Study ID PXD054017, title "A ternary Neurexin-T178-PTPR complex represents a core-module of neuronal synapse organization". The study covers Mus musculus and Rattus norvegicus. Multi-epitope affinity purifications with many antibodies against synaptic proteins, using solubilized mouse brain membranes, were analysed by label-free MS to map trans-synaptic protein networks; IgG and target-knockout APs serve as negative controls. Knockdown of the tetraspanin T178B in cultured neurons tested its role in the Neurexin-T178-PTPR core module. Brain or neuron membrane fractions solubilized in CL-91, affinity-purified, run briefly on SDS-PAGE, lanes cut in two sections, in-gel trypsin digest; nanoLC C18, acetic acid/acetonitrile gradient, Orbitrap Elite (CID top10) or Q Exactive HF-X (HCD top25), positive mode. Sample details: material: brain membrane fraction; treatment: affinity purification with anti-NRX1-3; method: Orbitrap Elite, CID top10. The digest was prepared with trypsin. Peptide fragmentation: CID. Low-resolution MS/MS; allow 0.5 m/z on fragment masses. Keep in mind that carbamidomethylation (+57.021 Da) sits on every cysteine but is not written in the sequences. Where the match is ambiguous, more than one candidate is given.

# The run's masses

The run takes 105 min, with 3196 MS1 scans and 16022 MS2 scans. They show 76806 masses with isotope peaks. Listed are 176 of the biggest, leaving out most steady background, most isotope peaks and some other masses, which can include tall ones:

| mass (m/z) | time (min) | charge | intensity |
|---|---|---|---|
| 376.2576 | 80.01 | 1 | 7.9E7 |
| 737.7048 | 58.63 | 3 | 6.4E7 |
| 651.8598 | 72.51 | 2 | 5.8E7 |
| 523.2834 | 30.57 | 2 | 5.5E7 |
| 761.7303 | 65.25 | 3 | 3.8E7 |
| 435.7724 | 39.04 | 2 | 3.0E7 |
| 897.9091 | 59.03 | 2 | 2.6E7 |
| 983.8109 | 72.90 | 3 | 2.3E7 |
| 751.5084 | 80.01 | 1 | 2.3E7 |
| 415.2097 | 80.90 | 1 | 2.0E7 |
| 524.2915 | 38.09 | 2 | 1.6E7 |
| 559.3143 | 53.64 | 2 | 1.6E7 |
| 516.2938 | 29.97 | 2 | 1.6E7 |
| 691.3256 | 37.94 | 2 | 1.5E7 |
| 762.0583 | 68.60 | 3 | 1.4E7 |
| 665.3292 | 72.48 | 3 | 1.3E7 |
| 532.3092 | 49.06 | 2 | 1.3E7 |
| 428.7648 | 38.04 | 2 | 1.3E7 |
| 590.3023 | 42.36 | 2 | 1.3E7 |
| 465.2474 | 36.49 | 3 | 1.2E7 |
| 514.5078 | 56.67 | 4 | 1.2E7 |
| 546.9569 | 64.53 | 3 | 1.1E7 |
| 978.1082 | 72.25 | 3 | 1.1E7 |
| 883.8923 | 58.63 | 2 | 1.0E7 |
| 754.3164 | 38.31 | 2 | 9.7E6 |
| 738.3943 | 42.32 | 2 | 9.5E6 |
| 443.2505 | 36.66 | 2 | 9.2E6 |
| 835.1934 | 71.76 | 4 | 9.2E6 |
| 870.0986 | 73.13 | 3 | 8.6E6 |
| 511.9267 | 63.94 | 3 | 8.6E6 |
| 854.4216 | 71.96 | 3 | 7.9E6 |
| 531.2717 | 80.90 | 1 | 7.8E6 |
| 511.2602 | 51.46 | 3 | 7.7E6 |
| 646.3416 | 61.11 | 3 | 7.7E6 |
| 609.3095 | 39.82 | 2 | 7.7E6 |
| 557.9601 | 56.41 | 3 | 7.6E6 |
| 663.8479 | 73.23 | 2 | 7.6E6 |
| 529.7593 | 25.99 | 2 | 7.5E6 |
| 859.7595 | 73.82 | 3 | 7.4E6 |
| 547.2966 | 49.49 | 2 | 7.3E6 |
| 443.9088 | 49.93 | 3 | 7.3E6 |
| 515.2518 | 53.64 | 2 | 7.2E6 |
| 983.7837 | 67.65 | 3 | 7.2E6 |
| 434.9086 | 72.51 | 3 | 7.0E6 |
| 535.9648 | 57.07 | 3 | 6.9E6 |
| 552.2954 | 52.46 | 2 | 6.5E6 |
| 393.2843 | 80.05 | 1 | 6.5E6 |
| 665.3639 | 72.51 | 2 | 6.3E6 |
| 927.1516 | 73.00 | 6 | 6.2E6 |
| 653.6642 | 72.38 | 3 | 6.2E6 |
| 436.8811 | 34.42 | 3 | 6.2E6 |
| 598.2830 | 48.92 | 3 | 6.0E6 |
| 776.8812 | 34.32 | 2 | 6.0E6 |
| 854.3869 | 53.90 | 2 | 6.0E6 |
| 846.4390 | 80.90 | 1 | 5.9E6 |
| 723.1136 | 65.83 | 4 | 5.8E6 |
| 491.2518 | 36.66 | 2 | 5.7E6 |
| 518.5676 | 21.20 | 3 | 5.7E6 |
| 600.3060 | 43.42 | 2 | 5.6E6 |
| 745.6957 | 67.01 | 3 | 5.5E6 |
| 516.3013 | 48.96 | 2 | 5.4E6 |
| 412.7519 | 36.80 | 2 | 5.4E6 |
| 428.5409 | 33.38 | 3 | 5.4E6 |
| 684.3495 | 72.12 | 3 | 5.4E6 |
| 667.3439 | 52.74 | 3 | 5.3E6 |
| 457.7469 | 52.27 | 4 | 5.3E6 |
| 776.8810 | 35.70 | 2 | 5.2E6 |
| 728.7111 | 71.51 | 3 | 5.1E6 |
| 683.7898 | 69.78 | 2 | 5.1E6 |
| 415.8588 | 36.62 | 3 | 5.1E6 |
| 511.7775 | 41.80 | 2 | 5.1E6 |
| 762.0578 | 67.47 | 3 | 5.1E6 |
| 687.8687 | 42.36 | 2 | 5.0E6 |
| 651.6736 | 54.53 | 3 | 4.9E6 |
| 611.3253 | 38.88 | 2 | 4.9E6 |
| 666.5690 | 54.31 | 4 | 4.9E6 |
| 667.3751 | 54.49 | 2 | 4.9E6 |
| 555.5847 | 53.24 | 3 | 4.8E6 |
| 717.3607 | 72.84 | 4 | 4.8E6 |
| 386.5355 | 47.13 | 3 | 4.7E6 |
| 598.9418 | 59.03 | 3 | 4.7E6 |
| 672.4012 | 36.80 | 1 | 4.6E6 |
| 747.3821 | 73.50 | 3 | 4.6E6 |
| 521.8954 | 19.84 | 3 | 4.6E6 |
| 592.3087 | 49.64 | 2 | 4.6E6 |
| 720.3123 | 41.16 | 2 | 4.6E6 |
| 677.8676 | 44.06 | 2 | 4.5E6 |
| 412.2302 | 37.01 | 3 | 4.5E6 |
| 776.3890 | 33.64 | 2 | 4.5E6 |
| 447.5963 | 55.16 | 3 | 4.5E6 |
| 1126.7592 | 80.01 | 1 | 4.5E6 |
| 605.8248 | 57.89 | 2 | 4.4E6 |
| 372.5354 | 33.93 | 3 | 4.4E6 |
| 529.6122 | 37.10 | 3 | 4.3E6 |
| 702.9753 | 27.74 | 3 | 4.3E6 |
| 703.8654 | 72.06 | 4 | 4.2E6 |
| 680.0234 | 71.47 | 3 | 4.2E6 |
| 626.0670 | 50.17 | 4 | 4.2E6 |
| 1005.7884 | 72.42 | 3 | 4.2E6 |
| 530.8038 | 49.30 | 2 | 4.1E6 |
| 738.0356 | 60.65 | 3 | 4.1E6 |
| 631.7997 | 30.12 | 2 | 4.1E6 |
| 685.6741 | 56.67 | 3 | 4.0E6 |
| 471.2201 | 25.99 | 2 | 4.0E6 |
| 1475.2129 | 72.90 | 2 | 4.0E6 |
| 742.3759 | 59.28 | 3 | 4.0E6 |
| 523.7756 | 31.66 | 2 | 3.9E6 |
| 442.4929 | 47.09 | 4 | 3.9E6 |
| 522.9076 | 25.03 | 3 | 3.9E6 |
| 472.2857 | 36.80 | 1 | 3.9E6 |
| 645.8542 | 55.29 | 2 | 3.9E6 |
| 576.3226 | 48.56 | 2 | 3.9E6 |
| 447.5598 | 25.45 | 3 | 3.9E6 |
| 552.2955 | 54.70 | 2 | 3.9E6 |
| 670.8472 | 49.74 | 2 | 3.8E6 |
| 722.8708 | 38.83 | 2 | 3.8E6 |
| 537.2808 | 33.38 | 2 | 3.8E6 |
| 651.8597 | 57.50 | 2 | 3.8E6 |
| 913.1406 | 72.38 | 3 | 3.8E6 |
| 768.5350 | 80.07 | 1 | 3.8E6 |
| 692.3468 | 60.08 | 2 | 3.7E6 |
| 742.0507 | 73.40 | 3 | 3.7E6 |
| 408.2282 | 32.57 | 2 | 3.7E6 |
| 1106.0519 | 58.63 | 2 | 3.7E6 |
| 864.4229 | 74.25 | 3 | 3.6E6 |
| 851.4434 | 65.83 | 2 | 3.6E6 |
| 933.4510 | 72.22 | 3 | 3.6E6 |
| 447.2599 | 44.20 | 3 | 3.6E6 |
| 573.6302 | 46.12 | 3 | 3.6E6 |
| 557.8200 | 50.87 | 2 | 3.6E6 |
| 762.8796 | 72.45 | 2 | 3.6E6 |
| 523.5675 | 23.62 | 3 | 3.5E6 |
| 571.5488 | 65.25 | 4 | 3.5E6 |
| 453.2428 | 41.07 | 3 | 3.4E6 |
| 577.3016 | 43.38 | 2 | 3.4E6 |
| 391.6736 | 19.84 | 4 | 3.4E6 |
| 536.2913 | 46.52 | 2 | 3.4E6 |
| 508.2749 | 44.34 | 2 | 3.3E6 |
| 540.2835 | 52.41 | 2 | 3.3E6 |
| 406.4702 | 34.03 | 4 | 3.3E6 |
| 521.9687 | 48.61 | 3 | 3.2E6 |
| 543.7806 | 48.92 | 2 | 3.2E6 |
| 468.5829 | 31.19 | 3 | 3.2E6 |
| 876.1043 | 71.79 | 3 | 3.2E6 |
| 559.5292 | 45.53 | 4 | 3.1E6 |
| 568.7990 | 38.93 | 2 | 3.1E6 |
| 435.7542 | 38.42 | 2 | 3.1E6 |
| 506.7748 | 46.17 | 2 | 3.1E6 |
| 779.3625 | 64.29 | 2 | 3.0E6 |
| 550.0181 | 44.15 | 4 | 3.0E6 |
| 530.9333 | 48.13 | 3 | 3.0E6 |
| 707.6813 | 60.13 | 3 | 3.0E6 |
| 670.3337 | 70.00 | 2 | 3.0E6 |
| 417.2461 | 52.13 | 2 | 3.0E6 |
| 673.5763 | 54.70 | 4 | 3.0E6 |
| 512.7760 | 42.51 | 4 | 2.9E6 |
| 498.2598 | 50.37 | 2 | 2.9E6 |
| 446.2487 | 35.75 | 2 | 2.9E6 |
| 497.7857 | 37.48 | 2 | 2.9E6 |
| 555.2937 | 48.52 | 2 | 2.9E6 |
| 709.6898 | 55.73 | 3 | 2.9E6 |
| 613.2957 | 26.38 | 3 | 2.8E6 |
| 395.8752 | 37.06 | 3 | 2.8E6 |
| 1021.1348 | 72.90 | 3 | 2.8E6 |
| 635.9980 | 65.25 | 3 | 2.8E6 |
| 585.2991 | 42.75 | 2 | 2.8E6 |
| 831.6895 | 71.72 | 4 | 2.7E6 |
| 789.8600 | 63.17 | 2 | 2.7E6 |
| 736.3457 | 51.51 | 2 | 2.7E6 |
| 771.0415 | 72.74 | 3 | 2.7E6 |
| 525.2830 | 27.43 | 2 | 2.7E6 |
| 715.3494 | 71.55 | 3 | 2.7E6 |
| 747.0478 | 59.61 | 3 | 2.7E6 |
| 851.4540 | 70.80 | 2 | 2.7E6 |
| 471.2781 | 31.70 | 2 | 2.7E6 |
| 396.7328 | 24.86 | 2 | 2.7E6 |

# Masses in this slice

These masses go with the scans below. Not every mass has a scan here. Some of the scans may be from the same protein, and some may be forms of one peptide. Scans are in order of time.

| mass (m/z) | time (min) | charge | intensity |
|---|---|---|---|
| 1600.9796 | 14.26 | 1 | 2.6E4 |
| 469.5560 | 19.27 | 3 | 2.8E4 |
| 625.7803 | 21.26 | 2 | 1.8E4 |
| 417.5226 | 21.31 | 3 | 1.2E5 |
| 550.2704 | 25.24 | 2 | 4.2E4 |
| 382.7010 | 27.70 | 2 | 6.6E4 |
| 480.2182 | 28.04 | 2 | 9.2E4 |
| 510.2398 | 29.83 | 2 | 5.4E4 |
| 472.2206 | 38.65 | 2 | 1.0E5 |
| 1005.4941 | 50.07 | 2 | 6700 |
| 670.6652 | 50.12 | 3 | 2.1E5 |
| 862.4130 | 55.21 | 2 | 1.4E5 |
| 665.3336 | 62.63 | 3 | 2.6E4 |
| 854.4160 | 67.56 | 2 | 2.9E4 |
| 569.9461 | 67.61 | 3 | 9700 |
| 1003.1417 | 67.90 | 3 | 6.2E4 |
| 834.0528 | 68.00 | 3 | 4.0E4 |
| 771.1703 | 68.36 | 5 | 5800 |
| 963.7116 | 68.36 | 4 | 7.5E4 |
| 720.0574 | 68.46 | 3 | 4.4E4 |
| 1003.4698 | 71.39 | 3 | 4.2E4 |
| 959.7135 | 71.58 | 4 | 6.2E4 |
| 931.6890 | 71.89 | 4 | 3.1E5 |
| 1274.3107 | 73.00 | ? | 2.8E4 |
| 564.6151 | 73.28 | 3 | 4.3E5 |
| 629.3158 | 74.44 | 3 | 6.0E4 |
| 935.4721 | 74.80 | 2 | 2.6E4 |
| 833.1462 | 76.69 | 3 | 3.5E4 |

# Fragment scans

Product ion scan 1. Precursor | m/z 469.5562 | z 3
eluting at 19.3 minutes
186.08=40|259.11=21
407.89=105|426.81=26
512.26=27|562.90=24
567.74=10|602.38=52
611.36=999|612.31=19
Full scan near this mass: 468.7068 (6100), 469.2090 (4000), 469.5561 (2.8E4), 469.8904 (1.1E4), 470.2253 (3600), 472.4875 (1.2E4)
Candidate peptides:
#1 GKPTSSGCDWRR [90%]
Peaks accounted for:
m/z 259.11: y3++
m/z 512.26: y8++
m/z 562.90: y9++
m/z 611.36: y10++
m/z 407.89: y10+++
m/z 186.08: b2
m/z 602.38: y10-H2O++

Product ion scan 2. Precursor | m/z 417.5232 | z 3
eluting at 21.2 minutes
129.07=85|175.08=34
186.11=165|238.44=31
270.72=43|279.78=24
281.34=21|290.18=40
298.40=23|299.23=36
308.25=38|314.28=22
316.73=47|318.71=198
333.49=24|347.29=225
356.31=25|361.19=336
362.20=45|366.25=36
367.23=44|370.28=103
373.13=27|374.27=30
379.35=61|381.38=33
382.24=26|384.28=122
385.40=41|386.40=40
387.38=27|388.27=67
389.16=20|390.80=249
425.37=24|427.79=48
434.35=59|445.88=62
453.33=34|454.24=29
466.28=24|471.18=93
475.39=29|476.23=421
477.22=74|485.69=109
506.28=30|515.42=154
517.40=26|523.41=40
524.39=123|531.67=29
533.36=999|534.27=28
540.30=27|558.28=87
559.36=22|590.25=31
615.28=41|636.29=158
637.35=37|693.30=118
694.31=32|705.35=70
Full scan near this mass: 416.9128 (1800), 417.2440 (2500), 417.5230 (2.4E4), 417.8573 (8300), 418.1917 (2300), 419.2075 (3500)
Candidate peptides:
#1 GKPTSSGCDWR [99%]
Peaks accounted for:
m/z 175.08: y1
m/z 361.19: y2
m/z 476.23: y3
m/z 636.29: y4
m/z 318.71: y4++
m/z 693.30: y5
m/z 347.29: y5++
m/z 390.80: y6++
m/z 533.36: y9++
m/z 186.11: b2
m/z 384.28: b4
m/z 471.18: b5
m/z 558.28: b6
m/z 615.28: b7
m/z 524.39: y9-H2O++
m/z 366.25: b4-H2O
m/z 367.23: b4-NH3
m/z 362.20: y2 13C
m/z 385.40: b4 13C
m/z 477.22: y3 13C
m/z 559.36: b6 13C
m/z 637.35: y4 13C
m/z 694.31: y5 13C

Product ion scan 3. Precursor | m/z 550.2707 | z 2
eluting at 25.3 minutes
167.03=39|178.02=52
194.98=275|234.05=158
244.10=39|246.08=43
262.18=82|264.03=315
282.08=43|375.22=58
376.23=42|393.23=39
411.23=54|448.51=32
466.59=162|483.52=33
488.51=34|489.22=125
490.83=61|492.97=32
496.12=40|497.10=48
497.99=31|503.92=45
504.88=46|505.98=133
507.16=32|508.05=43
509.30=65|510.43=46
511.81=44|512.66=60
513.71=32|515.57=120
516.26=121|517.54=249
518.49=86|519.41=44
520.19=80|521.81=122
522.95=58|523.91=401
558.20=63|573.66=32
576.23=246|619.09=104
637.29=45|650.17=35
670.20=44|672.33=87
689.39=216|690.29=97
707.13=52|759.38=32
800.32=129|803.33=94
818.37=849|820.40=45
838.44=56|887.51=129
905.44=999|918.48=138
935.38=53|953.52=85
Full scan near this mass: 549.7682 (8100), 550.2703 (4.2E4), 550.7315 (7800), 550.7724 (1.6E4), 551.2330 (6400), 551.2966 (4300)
Candidate peptides:
#1 GHSELSNLDK [99%]
Peaks accounted for:
m/z 262.18: y2
m/z 375.22: y3
m/z 489.22: y4
m/z 576.23: y5
m/z 689.39: y6
m/z 818.37: y7
m/z 905.44: y8
m/z 521.81: y9++
m/z 194.98: b2
m/z 282.08: b3
m/z 838.44: b8
m/z 953.52: b9
m/z 244.10: y2-H2O
m/z 558.20: y5-H2O
m/z 672.33: y6-NH3
m/z 800.32: y7-H2O
m/z 264.03: b3-H2O
m/z 393.23: b4-H2O
m/z 820.40: b8-H2O
m/z 935.38: b9-H2O
m/z 167.03: a2
m/z 690.29: y6 13C

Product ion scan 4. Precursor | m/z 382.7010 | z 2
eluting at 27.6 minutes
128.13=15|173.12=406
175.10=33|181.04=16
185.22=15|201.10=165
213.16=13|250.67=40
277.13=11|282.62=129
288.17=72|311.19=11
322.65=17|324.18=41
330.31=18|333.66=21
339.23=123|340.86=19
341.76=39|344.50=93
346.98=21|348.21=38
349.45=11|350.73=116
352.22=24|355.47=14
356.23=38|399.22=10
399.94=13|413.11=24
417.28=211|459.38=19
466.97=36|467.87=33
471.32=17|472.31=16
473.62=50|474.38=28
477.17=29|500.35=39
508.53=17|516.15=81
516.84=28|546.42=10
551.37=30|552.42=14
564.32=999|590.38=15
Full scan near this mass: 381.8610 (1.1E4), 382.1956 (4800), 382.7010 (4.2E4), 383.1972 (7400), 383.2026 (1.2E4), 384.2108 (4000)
Candidate peptides:
#1 SLM[+15.9949]AQAK [45%]
#2 something unlisted [55%]
Peaks accounted for:
m/z 417.28: y4
m/z 564.32: y5
m/z 282.62: y5++
m/z 339.23: y6++
m/z 201.10: b2
m/z 348.21: b3
m/z 173.12: a2

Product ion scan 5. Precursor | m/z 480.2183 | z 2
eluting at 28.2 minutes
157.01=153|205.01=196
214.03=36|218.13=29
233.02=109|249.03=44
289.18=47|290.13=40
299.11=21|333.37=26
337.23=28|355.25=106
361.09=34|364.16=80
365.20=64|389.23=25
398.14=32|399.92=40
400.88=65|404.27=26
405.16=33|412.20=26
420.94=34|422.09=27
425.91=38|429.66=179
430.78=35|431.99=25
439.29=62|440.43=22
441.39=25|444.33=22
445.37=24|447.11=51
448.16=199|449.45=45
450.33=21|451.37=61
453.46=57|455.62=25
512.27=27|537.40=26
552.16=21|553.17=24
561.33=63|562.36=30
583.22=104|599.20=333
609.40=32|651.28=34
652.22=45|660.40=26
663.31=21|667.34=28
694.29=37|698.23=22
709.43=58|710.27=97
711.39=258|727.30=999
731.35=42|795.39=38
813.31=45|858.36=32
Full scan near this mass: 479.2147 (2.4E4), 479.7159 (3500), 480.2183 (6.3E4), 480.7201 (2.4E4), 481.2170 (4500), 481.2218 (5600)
Candidate peptides:
#1 TMQSM[+15.9949]FAK [99%]
Peaks accounted for:
m/z 218.13: y2
m/z 365.20: y3
m/z 512.27: y4
m/z 599.20: y5
m/z 727.30: y6
m/z 858.36: y7
m/z 429.66: y7++
m/z 233.02: b2
m/z 361.09: b3
m/z 448.16: b4
m/z 813.31: b7
m/z 710.27: y6-NH3
m/z 355.25: y6-H2O++
m/z 205.01: a2

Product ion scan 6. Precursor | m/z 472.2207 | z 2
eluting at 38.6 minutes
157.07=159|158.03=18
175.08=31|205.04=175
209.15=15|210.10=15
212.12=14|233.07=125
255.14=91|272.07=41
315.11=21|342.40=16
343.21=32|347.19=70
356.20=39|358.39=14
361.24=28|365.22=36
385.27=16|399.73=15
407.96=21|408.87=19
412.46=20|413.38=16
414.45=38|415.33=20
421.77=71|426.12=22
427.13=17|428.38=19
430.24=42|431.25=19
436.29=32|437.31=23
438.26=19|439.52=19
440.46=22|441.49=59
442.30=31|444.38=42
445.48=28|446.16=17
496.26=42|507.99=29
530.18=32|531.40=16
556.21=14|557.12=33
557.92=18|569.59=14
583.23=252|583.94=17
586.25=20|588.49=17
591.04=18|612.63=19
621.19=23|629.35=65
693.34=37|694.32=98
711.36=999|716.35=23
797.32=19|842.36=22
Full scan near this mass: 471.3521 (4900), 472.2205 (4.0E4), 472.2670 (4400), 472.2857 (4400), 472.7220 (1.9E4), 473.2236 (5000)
Against scan 5, the neutral mass is about 16.00 Da lighter. Shared peaks include that scan's b2, b3 and y3. Moved by the same mass, divided by the ion's charge: that scan's y4 to 496.26, y5 to 583.23, y6 to 711.36, y7 to 842.36, y7++ to 421.77.
Candidate peptides:
#1 TMQSMFAK [99%]
Peaks accounted for:
m/z 365.22: y3
m/z 496.26: y4
m/z 583.23: y5
m/z 711.36: y6
m/z 356.20: y6++
m/z 842.36: y7
m/z 421.77: y7++
m/z 233.07: b2
m/z 361.24: b3
m/z 693.34: y6-H2O
m/z 694.32: y6-NH3
m/z 343.21: b3-H2O
m/z 430.24: b4-H2O
m/z 205.04: a2

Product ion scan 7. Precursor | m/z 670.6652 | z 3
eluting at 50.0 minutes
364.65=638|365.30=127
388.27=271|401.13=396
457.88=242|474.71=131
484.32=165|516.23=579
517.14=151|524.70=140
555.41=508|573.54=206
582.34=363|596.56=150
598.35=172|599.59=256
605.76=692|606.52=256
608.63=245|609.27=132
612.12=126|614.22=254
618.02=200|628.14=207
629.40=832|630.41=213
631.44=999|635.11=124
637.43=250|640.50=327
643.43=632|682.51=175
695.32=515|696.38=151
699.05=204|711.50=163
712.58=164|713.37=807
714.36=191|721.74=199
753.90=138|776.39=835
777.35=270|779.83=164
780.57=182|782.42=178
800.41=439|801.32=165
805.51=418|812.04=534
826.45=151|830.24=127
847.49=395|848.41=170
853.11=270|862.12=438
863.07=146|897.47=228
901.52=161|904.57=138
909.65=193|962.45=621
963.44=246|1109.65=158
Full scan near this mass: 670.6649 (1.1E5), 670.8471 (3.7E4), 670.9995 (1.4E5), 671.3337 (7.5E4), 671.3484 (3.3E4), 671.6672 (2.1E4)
Candidate peptides:
#1 TGKTPEVSTM[+15.9949]DAM[+15.9949]LDLIR [99%]
Peaks accounted for:
m/z 401.13: y3
m/z 516.23: y4
m/z 629.40: y5
m/z 776.39: y6
m/z 847.49: y7
m/z 962.45: y8
m/z 1109.65: y9
m/z 555.41: y9++
m/z 605.76: y10++
m/z 699.05: y12++
m/z 812.04: y14++
m/z 388.27: b4
m/z 614.22: b6
m/z 713.37: b7
m/z 800.41: b8
m/z 901.52: b9
m/z 524.70: b10++
m/z 582.34: b11++
m/z 805.51: b15++
m/z 862.12: b16++
m/z 695.32: b7-H2O
m/z 782.42: b8-H2O
m/z 618.02: b12++ or y16+++
m/z 517.14: y4 13C
m/z 630.41: y5 13C
m/z 696.38: b7-H2O 13C
m/z 714.36: b7 13C
m/z 777.35: y6 13C
m/z 801.32: b8 13C
m/z 848.41: y7 13C
m/z 963.44: y8 13C

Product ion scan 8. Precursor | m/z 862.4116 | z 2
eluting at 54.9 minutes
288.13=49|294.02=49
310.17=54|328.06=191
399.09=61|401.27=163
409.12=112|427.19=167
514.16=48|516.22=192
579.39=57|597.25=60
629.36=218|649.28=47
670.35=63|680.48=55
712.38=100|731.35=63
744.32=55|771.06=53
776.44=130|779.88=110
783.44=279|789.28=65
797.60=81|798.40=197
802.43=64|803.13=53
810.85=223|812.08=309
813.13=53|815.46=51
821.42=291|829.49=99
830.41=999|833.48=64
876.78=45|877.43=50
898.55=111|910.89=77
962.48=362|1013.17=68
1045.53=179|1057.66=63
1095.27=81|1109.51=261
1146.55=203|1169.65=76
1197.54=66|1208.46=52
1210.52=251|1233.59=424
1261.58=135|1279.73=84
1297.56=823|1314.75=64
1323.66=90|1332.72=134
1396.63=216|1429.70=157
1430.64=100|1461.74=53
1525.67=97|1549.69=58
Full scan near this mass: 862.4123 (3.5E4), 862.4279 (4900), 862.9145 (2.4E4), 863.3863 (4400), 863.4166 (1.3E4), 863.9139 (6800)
Compared with scan 7, this peptide measures about 286.17 Da lighter. The peaks in common include scan 7's y3, y4, y5, y6, y8, y9 and y14++. Shifted by that mass: that scan's b6 to 328.06 (b3 here), b7 to 427.19 (b4 here), b8 to 514.16 (b5 here).
Candidate peptides:
#1 TPEVSTM[+15.9949]DAM[+15.9949]LDLIR [99%]
Peaks accounted for:
m/z 288.13: y2
m/z 401.27: y3
m/z 516.22: y4
m/z 629.36: y5
m/z 776.44: y6
m/z 962.48: y8
m/z 1109.51: y9
m/z 1210.52: y10
m/z 1297.56: y11
m/z 649.28: y11++
m/z 1396.63: y12
m/z 1525.67: y13
m/z 812.08: y14++
m/z 328.06: b3
m/z 427.19: b4
m/z 514.16: b5
m/z 877.43: b8
m/z 1095.27: b10
m/z 1208.46: b11
m/z 1323.66: b12
m/z 1549.69: b14
m/z 829.49: y7-H2O
m/z 830.41: y7-NH3
m/z 310.17: b3-H2O
m/z 409.12: b4-H2O
m/z 597.25: b6-H2O
m/z 744.32: b7-H2O
m/z 399.09: a4

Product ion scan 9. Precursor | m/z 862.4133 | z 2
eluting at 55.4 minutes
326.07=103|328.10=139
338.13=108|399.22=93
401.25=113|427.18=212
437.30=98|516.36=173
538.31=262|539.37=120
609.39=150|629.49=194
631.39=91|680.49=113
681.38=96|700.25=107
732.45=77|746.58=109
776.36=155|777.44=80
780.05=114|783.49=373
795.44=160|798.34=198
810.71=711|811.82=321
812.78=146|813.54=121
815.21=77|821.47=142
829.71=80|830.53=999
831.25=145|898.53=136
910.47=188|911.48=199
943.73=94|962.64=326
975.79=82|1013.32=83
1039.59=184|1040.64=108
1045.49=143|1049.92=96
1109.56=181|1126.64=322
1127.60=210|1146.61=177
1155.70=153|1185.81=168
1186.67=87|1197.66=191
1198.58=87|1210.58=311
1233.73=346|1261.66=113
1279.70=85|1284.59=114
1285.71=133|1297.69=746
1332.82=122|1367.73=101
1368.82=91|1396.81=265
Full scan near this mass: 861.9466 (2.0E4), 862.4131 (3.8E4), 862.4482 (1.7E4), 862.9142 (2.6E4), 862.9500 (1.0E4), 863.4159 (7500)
The same precursor as scan 8. Recurring here: scan 8's y4, y5, y6, y8, y9, y10, y11 and y12.
Candidate peptides:
#1 TPEVSTM[+15.9949]DAM[+15.9949]LDLIR [99%]
Peaks accounted for:
m/z 401.25: y3
m/z 516.36: y4
m/z 629.49: y5
m/z 776.36: y6
m/z 962.64: y8
m/z 1109.56: y9
m/z 1210.58: y10
m/z 1297.69: y11
m/z 1396.81: y12
m/z 328.10: b3
m/z 427.18: b4
m/z 399.22: a4
m/z 777.44: y6 13C

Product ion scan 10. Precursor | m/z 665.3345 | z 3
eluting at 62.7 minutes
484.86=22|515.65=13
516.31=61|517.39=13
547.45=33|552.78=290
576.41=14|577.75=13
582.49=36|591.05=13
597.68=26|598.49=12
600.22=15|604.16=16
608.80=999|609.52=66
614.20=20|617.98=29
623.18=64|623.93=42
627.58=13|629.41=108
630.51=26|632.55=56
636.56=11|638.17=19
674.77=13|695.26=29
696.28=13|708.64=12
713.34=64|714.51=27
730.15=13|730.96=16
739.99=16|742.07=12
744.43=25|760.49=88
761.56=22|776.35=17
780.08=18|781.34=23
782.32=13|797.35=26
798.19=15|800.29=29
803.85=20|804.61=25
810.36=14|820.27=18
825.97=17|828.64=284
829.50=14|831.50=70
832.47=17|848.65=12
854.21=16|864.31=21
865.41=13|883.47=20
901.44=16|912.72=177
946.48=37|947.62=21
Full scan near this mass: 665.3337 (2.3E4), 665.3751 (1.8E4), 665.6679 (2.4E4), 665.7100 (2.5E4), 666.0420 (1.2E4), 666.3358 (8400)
Relative to scan 7, the neutral mass is about 15.99 Da lighter. The peaks in common include scan 7's b7, y4 and y5. Moved by the same mass, divided by the ion's charge: that scan's b15++ to 797.35, y6 to 760.49, y7 to 831.50, y8 to 946.48, y9++ to 547.45.
Candidate peptides:
#1 TGKTPEVSTM[+15.9949]DAMLDLIR [98%]
Peaks accounted for:
m/z 516.31: y4
m/z 629.41: y5
m/z 760.49: y6
m/z 831.50: y7
m/z 946.48: y8
m/z 547.45: y9++
m/z 713.34: b7
m/z 797.35: b15++
m/z 883.47: b9-H2O
m/z 608.80: b12-H2O++
m/z 517.39: y4 13C
m/z 630.51: y5 13C
m/z 714.51: b7 13C
m/z 761.56: y6 13C
m/z 832.47: y7 13C
m/z 947.62: y8 13C

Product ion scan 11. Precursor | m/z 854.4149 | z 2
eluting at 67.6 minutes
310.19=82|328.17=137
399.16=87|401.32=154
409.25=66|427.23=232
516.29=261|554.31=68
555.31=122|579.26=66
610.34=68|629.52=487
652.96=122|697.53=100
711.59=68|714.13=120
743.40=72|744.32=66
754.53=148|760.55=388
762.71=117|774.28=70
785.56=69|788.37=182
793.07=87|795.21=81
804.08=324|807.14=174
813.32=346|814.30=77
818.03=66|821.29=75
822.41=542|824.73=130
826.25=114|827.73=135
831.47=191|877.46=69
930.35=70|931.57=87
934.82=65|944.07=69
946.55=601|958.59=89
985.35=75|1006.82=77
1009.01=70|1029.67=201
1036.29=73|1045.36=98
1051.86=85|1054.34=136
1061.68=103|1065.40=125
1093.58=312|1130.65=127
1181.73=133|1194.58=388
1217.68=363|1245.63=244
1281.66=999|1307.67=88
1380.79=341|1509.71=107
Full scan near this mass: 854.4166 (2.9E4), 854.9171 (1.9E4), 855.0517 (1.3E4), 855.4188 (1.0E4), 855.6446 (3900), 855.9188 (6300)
Against scan 8, this peptide measures about 15.99 Da lighter. Shared peaks include scan 8's b3, b4, b8, y3, y4 and y5. Moved by the same mass: that scan's b12 to 1307.67, y6 to 760.55, y8 to 946.55, y9 to 1093.58, y10 to 1194.58.
Candidate peptides:
#1 TPEVSTM[+15.9949]DAMLDLIR [99%]
Peaks accounted for:
m/z 401.32: y3
m/z 516.29: y4
m/z 629.52: y5
m/z 760.55: y6
m/z 831.47: y7
m/z 946.55: y8
m/z 1093.58: y9
m/z 1194.58: y10
m/z 1281.66: y11
m/z 1380.79: y12
m/z 1509.71: y13
m/z 804.08: y14++
m/z 328.17: b3
m/z 427.23: b4
m/z 877.46: b8
m/z 1307.67: b12
m/z 743.40: y6-NH3
m/z 310.19: b3-H2O
m/z 409.25: b4-H2O
m/z 930.35: b9-H2O
m/z 399.16: a4

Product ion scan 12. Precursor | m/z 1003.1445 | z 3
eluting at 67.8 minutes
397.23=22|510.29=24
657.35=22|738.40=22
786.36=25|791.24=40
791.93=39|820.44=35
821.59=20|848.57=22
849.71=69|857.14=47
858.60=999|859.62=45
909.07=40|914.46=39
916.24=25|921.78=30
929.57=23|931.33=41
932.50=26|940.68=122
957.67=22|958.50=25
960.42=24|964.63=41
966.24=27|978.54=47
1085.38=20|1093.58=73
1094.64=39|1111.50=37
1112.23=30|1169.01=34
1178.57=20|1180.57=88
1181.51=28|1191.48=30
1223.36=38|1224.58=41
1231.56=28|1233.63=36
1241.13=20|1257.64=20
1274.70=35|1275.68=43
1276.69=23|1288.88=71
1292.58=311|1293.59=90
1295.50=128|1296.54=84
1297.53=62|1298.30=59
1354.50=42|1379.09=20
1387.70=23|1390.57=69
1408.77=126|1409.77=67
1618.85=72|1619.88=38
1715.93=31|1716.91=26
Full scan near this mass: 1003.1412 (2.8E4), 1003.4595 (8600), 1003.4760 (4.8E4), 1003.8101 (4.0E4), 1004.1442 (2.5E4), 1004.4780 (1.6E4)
Candidate peptides:
#1 NGELEQDYKNTPPILDSDGTYFLYSK [99%]
Peaks accounted for:
m/z 510.29: y4
m/z 657.35: y5
m/z 820.44: y6
m/z 978.54: y8
m/z 1093.58: y9
m/z 1180.57: y10
m/z 1295.50: y11
m/z 1408.77: y12
m/z 1618.85: y14
m/z 1715.93: y15
m/z 858.60: y15++
m/z 909.07: y16++
m/z 966.24: y17++
m/z 1111.50: y19++
m/z 1169.01: y20++
m/z 786.36: b7
m/z 1191.48: b10
m/z 1292.58: b11
m/z 857.14: b15++
m/z 914.46: b16++
m/z 1387.70: b24++
m/z 931.33: b8-H2O
m/z 1274.70: b11-H2O
m/z 1275.68: b11-NH3
m/z 821.59: y6 13C
m/z 1181.51: y10 13C
m/z 1276.69: b11-NH3 13C
m/z 1293.59: b11 13C
m/z 1296.54: y11 13C
m/z 1619.88: y14 13C
m/z 1716.91: y15 13C

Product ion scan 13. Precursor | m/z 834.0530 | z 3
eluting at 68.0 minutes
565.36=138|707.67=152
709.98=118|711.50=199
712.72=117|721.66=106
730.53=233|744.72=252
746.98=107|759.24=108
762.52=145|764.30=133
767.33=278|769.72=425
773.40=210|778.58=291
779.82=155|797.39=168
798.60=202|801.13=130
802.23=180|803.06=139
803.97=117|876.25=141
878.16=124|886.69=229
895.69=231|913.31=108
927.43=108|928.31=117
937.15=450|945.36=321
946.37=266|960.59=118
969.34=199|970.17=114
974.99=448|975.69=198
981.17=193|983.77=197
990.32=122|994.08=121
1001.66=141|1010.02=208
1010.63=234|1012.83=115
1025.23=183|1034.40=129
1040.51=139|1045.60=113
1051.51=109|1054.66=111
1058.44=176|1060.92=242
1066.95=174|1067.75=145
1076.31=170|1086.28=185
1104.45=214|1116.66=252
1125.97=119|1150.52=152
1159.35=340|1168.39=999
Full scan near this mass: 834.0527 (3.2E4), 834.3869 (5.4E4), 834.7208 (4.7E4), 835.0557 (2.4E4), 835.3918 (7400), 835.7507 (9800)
Candidate peptides:
#1 SYVN[+0.9840]GGFAVDKSDTISFTQTSQF [80%]
#2 something unlisted [20%]
Peaks accounted for:
m/z 945.36: y8
m/z 1058.44: y9
m/z 1159.35: y10
m/z 797.39: b8
m/z 778.58: b15++
m/z 895.69: b17++
m/z 1168.39: b22++
m/z 937.15: b18-H2O++

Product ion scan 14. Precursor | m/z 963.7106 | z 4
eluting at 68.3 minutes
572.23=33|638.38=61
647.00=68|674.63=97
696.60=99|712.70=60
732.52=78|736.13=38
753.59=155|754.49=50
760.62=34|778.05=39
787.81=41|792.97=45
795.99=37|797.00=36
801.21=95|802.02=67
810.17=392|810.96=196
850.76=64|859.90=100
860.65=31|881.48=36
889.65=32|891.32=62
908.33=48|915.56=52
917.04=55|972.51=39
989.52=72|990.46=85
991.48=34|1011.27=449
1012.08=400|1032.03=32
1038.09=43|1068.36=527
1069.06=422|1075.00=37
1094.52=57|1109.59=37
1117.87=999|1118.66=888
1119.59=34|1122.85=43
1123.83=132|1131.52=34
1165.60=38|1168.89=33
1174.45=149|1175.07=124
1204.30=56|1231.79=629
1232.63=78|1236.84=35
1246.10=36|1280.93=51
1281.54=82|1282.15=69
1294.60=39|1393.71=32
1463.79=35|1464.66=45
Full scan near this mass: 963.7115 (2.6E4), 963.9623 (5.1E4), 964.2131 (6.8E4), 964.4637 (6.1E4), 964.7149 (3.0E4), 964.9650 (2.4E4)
Candidate peptides:
#1 KELEQM[+15.9949]DVSSEVNIVNPFALEPTTLDNEDSDTKK [90%]
Peaks accounted for:
m/z 1463.79: y13
m/z 1011.27: y18++
m/z 674.63: y18+++
m/z 1068.36: y19++
m/z 1117.87: y20++
m/z 1174.45: y21++
m/z 989.52: b8
m/z 696.60: b12++
m/z 753.59: b13++
m/z 810.17: b14++
m/z 859.90: b15++
m/z 972.51: b8-NH3

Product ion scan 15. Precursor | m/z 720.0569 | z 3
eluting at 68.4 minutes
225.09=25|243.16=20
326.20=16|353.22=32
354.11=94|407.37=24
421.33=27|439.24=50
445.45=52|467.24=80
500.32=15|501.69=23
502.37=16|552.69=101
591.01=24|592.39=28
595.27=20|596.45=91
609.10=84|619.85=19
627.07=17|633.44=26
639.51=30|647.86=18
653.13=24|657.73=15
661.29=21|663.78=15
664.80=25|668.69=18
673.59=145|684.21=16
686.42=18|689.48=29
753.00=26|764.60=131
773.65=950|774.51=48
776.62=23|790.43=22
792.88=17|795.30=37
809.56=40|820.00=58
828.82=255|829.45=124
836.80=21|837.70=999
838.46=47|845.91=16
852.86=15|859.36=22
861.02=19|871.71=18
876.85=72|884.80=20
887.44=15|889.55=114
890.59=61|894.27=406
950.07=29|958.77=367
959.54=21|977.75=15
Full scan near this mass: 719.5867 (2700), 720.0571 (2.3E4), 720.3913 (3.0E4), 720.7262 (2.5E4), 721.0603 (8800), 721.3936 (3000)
Candidate peptides:
#1 ELELQEAELTLPSLGKPYK [99%]
Peaks accounted for:
m/z 592.39: y5
m/z 889.55: y8
m/z 445.45: y8++
m/z 609.10: y11++
m/z 673.59: y12++
m/z 773.65: y14++
m/z 837.70: y15++
m/z 894.27: y16++
m/z 958.77: y17++
m/z 764.60: y14-H2O++
m/z 225.09: b2-H2O
m/z 354.11: b3-H2O
m/z 595.27: b5-H2O
m/z 795.30: b7-H2O
m/z 467.24: b4-H2O or y13-H2O+++
m/z 552.69: y10++ or y15-H2O+++
m/z 596.45: y16+++ or b5-NH3
m/z 828.82: y15-H2O++ or y15-NH3++
m/z 890.59: y8 13C

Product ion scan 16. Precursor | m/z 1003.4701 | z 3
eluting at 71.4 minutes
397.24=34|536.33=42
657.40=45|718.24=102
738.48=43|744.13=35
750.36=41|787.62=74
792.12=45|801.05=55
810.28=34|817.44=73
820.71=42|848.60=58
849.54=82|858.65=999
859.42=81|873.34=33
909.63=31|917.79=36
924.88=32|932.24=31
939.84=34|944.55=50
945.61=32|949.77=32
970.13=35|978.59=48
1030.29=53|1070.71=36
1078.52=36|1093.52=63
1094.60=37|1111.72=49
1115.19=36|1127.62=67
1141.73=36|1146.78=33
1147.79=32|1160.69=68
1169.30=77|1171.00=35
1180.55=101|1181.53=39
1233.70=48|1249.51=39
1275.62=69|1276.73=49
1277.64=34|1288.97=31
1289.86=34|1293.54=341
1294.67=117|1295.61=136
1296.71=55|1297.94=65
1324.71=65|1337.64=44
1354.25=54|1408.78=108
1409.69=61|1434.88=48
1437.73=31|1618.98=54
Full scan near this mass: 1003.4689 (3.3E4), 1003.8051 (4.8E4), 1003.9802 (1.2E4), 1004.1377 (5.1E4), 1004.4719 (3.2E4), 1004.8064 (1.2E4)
Relative to scan 12, this peptide measures about 0.98 Da heavier. Recurring here: scan 12's y8, y9, y10, y11, y12, y15++, y19++ and y20++.
Candidate peptides:
#1 N[+0.9840]GELEQDYKNTPPILDSDGTYFLYSK [75%]
#2 NGELEQ[+0.9840]DYKNTPPILDSDGTYFLYSK [15%]
These differ only in where the modification sits.
Peaks accounted for (top candidate):
m/z 657.40: y5
m/z 978.59: y8
m/z 1093.52: y9
m/z 1180.55: y10
m/z 1295.61: y11
m/z 1408.78: y12
m/z 858.65: y15++
m/z 1030.29: y18++
m/z 1111.72: y19++
m/z 1169.30: y20++
m/z 1354.25: y23++
m/z 1078.52: b9
m/z 1293.54: b11
m/z 849.54: y15-H2O++
m/z 1275.62: b11-H2O
m/z 1094.60: y9 13C
m/z 1181.53: y10 13C
m/z 1276.73: b11-H2O 13C
m/z 1294.67: b11 13C
m/z 1296.71: y11 13C

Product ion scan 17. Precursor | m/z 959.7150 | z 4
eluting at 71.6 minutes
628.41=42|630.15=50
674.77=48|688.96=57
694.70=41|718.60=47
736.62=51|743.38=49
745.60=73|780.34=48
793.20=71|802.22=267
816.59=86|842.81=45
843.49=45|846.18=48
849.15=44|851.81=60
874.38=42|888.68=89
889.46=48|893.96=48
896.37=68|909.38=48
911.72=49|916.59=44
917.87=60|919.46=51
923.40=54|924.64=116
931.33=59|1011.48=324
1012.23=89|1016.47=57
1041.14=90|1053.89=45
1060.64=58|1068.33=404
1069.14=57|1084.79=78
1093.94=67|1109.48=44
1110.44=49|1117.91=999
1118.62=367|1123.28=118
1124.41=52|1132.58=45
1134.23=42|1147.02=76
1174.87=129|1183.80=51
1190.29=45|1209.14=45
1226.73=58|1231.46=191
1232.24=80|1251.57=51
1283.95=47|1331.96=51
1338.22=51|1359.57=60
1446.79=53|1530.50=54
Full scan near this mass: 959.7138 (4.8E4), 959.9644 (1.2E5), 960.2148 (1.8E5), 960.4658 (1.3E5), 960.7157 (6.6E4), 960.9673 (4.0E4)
Relative to scan 14, this peptide measures about 15.98 Da lighter. The peaks in common include that scan's y18++, y19++ and y20++. Moved by the same mass, divided by the ion's charge: scan 14's b14++ to 802.22.
Candidate peptides:
#1 KELEQMDVSSEVNIVNPFALEPTTLDNEDSDTKK [90%]
Peaks accounted for:
m/z 1011.48: y18++
m/z 1068.33: y19++
m/z 1117.91: y20++
m/z 1231.46: y22++
m/z 628.41: b5
m/z 874.38: b7
m/z 1060.64: b9
m/z 802.22: b14++

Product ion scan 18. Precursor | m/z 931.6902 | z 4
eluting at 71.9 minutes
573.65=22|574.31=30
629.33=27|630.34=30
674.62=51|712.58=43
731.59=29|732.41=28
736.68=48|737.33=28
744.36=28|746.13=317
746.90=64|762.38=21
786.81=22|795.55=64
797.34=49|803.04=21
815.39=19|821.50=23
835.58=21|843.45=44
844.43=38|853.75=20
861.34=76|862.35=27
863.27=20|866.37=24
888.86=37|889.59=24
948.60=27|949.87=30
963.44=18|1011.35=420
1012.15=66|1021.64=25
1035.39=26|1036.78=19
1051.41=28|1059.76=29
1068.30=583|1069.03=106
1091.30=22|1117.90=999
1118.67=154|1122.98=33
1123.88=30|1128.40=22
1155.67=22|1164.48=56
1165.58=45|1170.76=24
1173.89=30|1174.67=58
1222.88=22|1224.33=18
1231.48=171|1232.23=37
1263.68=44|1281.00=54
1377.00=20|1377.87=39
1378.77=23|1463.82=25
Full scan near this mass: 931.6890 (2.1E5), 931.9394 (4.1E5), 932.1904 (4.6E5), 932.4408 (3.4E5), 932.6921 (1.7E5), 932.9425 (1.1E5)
Compared with scan 14, the neutral mass is about 128.08 Da lighter. The peaks in common include that scan's y13, y18++, y19++ and y20++. Shifted by that mass: that scan's b8 to 861.34 (b7 here).
Candidate peptides:
#1 ELEQM[+15.9949]DVSSEVNIVNPFALEPTTLDNEDSDTKK [90%]
Peaks accounted for:
m/z 1051.41: y9
m/z 1463.82: y13
m/z 1011.35: y18++
m/z 1068.30: y19++
m/z 1117.90: y20++
m/z 1231.48: y22++
m/z 762.38: b6
m/z 861.34: b7
m/z 1035.39: b9
m/z 1263.68: b11
m/z 862.35: b7 13C

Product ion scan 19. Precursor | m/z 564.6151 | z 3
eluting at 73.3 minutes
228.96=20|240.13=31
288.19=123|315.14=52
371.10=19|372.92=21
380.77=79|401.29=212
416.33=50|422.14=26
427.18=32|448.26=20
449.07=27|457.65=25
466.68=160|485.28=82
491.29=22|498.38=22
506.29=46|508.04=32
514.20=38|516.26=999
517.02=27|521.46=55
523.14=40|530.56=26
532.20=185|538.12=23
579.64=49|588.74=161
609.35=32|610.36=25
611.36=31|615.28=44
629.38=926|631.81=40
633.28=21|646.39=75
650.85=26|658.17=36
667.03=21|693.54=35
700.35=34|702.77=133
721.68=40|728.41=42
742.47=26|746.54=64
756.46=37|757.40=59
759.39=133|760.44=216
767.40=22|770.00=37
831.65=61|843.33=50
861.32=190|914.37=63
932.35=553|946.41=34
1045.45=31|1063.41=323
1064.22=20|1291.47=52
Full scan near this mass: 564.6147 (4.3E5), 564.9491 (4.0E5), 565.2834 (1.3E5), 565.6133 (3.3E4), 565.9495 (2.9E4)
Compared with scan 11, the neutral mass is about 15.99 Da lighter. Recurring here: that scan's b4, y3, y4, y5, y6 and y8. Moved by the same mass: that scan's b8 to 861.32, b12 to 1291.47.
Candidate peptides:
#1 TPEVSTMDAMLDLIR [99%]
Peaks accounted for:
m/z 288.19: y2
m/z 401.29: y3
m/z 516.26: y4
m/z 629.38: y5
m/z 315.14: y5++
m/z 760.44: y6
m/z 380.77: y6++
m/z 416.33: y7++
m/z 946.41: y8
m/z 633.28: y11++
m/z 427.18: b4
m/z 514.20: b5
m/z 615.28: b6
m/z 861.32: b8
m/z 932.35: b9
m/z 466.68: b9++
m/z 1063.41: b10
m/z 532.20: b10++
m/z 588.74: b11++
m/z 1291.47: b12
m/z 646.39: b12++
m/z 702.77: b13++
m/z 759.39: b14++
m/z 498.38: y4-H2O
m/z 611.36: y5-H2O
m/z 742.47: y6-H2O
m/z 843.33: b8-H2O
m/z 422.14: b8-H2O++
m/z 914.37: b9-H2O
m/z 457.65: b9-H2O++
m/z 1045.45: b10-H2O
m/z 1064.22: b10 13C

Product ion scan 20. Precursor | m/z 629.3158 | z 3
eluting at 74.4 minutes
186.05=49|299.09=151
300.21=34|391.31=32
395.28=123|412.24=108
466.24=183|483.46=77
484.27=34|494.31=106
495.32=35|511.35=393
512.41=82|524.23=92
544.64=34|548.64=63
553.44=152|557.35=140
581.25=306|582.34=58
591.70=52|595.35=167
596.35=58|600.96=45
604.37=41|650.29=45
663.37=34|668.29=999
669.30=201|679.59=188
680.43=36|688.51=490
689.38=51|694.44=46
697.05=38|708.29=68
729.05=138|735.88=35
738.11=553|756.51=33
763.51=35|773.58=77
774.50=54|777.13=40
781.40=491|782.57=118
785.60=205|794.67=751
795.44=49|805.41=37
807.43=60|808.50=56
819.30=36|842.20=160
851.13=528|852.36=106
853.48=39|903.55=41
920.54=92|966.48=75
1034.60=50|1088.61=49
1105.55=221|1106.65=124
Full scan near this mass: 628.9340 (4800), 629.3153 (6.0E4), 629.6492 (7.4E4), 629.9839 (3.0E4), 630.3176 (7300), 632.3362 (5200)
Candidate peptides:
#1 GQILVDFFNALSDATM[+15.9949]K [99%]
Peaks accounted for:
m/z 395.28: y3
m/z 466.24: y4
m/z 581.25: y5
m/z 668.29: y6
m/z 781.40: y7
m/z 391.31: y7++
m/z 966.48: y9
m/z 557.35: y10++
m/z 688.51: y12++
m/z 738.11: y13++
m/z 794.67: y14++
m/z 851.13: y15++
m/z 186.05: b2
m/z 299.09: b3
m/z 412.24: b4
m/z 511.35: b5
m/z 920.54: b8
m/z 1034.60: b9
m/z 1105.55: b10
m/z 553.44: b10++
m/z 650.29: y6-H2O
m/z 729.05: y13-H2O++
m/z 785.60: y14-H2O++
m/z 494.31: b5-NH3
m/z 600.96: b11-H2O++
m/z 495.32: b5-NH3 13C
m/z 512.41: b5 13C
m/z 582.34: y5 13C
m/z 669.30: y6 13C
m/z 782.57: y7 13C
m/z 1106.65: b10 13C

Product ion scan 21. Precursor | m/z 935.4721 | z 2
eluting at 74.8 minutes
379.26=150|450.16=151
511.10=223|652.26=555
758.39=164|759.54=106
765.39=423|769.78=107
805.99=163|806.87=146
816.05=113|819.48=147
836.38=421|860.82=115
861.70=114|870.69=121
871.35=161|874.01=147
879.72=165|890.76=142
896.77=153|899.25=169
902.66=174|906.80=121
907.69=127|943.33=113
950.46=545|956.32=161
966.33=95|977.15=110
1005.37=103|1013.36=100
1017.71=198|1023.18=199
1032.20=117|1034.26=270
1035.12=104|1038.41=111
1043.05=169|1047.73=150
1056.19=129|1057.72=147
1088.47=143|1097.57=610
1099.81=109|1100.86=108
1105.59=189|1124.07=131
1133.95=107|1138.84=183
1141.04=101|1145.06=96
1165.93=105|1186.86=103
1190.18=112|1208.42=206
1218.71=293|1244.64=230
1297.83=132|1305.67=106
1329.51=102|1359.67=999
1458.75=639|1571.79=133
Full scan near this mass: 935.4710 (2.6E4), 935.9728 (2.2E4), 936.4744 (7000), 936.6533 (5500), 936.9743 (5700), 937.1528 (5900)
Relative to scan 20, the neutral mass is about 16.00 Da lighter. Recurring here: that scan's b10. Moved by the same mass: scan 20's y3 to 379.26, y4 to 450.16, y6 to 652.26, y7 to 765.39, y9 to 950.46.
Candidate peptides:
#1 GQILVDFFNALSDATMK [99%]
Peaks accounted for:
m/z 379.26: y3
m/z 450.16: y4
m/z 652.26: y6
m/z 765.39: y7
m/z 836.38: y8
m/z 950.46: y9
m/z 1097.57: y10
m/z 1244.64: y11
m/z 1359.67: y12
m/z 1458.75: y13
m/z 1571.79: y14
m/z 1105.59: b10
m/z 1218.71: b11
m/z 1305.67: b12
m/z 1088.47: b10-NH3

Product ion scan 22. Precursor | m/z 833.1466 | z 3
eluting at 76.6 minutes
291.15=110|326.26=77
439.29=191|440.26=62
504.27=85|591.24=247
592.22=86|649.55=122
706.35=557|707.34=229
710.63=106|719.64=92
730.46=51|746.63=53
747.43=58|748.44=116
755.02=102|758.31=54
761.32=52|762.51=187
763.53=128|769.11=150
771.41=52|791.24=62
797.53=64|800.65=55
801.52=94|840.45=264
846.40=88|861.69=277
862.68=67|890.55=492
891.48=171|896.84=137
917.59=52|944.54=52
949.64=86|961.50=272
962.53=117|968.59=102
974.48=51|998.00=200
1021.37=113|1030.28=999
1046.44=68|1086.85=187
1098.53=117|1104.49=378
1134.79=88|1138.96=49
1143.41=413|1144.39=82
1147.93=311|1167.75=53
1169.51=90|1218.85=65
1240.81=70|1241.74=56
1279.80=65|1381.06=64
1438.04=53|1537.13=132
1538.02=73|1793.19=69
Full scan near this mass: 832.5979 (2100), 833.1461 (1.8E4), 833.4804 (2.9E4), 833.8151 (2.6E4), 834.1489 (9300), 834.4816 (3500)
Candidate peptides:
#1 LVILPLIVSSMITGVAALDSNVSGK [99%]
Peaks accounted for:
m/z 291.15: y3
m/z 504.27: y5
m/z 591.24: y6
m/z 706.35: y7
m/z 890.55: y9
m/z 961.50: y10
m/z 1218.85: y13
m/z 1030.28: y21++
m/z 1086.85: y22++
m/z 1143.41: y23++
m/z 326.26: b3
m/z 439.29: b4
m/z 649.55: b6
m/z 762.51: b7
m/z 861.69: b8
m/z 1279.80: b12
m/z 1381.06: b13
m/z 1438.04: b14
m/z 719.64: b14++
m/z 1537.13: b15
m/z 769.11: b15++
m/z 840.45: b17++
m/z 896.84: b18++
m/z 998.00: b20++
m/z 1104.49: b22++
m/z 1147.93: b23++
m/z 801.52: y8-H2O
m/z 944.54: y10-NH3
m/z 710.63: b14-H2O++
m/z 440.26: b4 13C
m/z 592.22: y6 13C
m/z 707.34: y7 13C
m/z 862.68: b8 13C
m/z 891.48: y9 13C
m/z 962.53: y10 13C
m/z 1538.02: b15 13C

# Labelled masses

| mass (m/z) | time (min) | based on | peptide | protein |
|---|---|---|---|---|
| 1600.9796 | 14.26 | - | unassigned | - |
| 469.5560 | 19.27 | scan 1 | GKPTSSGCDWRR | Slc1a1 |
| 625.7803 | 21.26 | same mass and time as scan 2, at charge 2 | GKPTSSGCDWR | Slc1a1 |
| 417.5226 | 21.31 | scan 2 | GKPTSSGCDWR | Slc1a1 |
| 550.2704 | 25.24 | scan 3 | GHSELSNLDK | Slc1a1 |
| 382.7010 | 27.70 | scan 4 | SLM[+15.9949]AQAK (only a guess) | Slc1a6, if the peptide is right |
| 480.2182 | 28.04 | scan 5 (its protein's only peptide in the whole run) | TMQSM[+15.9949]FAK | Ptprd (rests on one peptide) |
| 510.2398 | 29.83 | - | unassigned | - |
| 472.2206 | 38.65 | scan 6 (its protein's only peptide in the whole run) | TMQSMFAK | Ptprd (rests on one peptide) |
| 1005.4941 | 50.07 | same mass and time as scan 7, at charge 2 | TGKTPEVSTM[+15.9949]DAM[+15.9949]LDLIR | Slc1a1 |
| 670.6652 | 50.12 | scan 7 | TGKTPEVSTM[+15.9949]DAM[+15.9949]LDLIR | Slc1a1 |
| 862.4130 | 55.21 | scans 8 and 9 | TPEVSTM[+15.9949]DAM[+15.9949]LDLIR | Slc1a1 |
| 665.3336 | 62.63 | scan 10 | TGKTPEVSTM[+15.9949]DAMLDLIR | Slc1a1 |
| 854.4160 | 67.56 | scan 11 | TPEVSTM[+15.9949]DAMLDLIR | Slc1a1 |
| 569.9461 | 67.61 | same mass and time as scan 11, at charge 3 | TPEVSTM[+15.9949]DAMLDLIR | Slc1a1 |
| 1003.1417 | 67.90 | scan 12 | NGELEQDYKNTPPILDSDGTYFLYSK | Ig gamma-3 chain C region (P03987) |
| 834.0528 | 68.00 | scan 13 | SYVN[+0.9840]GGFAVDKSDTISFTQTSQF (uncertain) | Slc1a1, if the peptide is right |
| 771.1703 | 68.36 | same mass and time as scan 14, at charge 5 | KELEQM[+15.9949]DVSSEVNIVNPFALEPTTLDNEDSDTKK | Slc1a1 |
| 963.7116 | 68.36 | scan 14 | KELEQM[+15.9949]DVSSEVNIVNPFALEPTTLDNEDSDTKK | Slc1a1 |
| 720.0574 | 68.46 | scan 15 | ELELQEAELTLPSLGKPYK | Slc1a6 |
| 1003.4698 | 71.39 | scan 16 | N[+0.9840]GELEQDYKNTPPILDSDGTYFLYSK (site uncertain) | Ig gamma-3 chain C region (P03987) |
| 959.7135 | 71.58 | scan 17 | KELEQMDVSSEVNIVNPFALEPTTLDNEDSDTKK | Slc1a1 |
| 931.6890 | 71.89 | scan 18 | ELEQM[+15.9949]DVSSEVNIVNPFALEPTTLDNEDSDTKK | Slc1a1 |
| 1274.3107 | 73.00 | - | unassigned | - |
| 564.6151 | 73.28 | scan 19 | TPEVSTMDAMLDLIR | Slc1a1 |
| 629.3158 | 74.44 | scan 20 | GQILVDFFNALSDATM[+15.9949]K | Slc1a1 |
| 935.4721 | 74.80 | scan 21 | GQILVDFFNALSDATMK | Slc1a1 |
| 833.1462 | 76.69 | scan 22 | LVILPLIVSSMITGVAALDSNVSGK | Slc1a1 |

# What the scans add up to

- Scans 1, 2, 3, 7, 8, 9, 10, 11, 14, 17, 18, 19, 20, 21 and 22: 9 peptides of Excitatory amino acid transporter 3 (Slc1a1, P51906). These scans cover residues 2-13, 40-49, 65-89, 130-147, 232-248 and 467-500 of its 523 residues. Scan 13 may belong here too.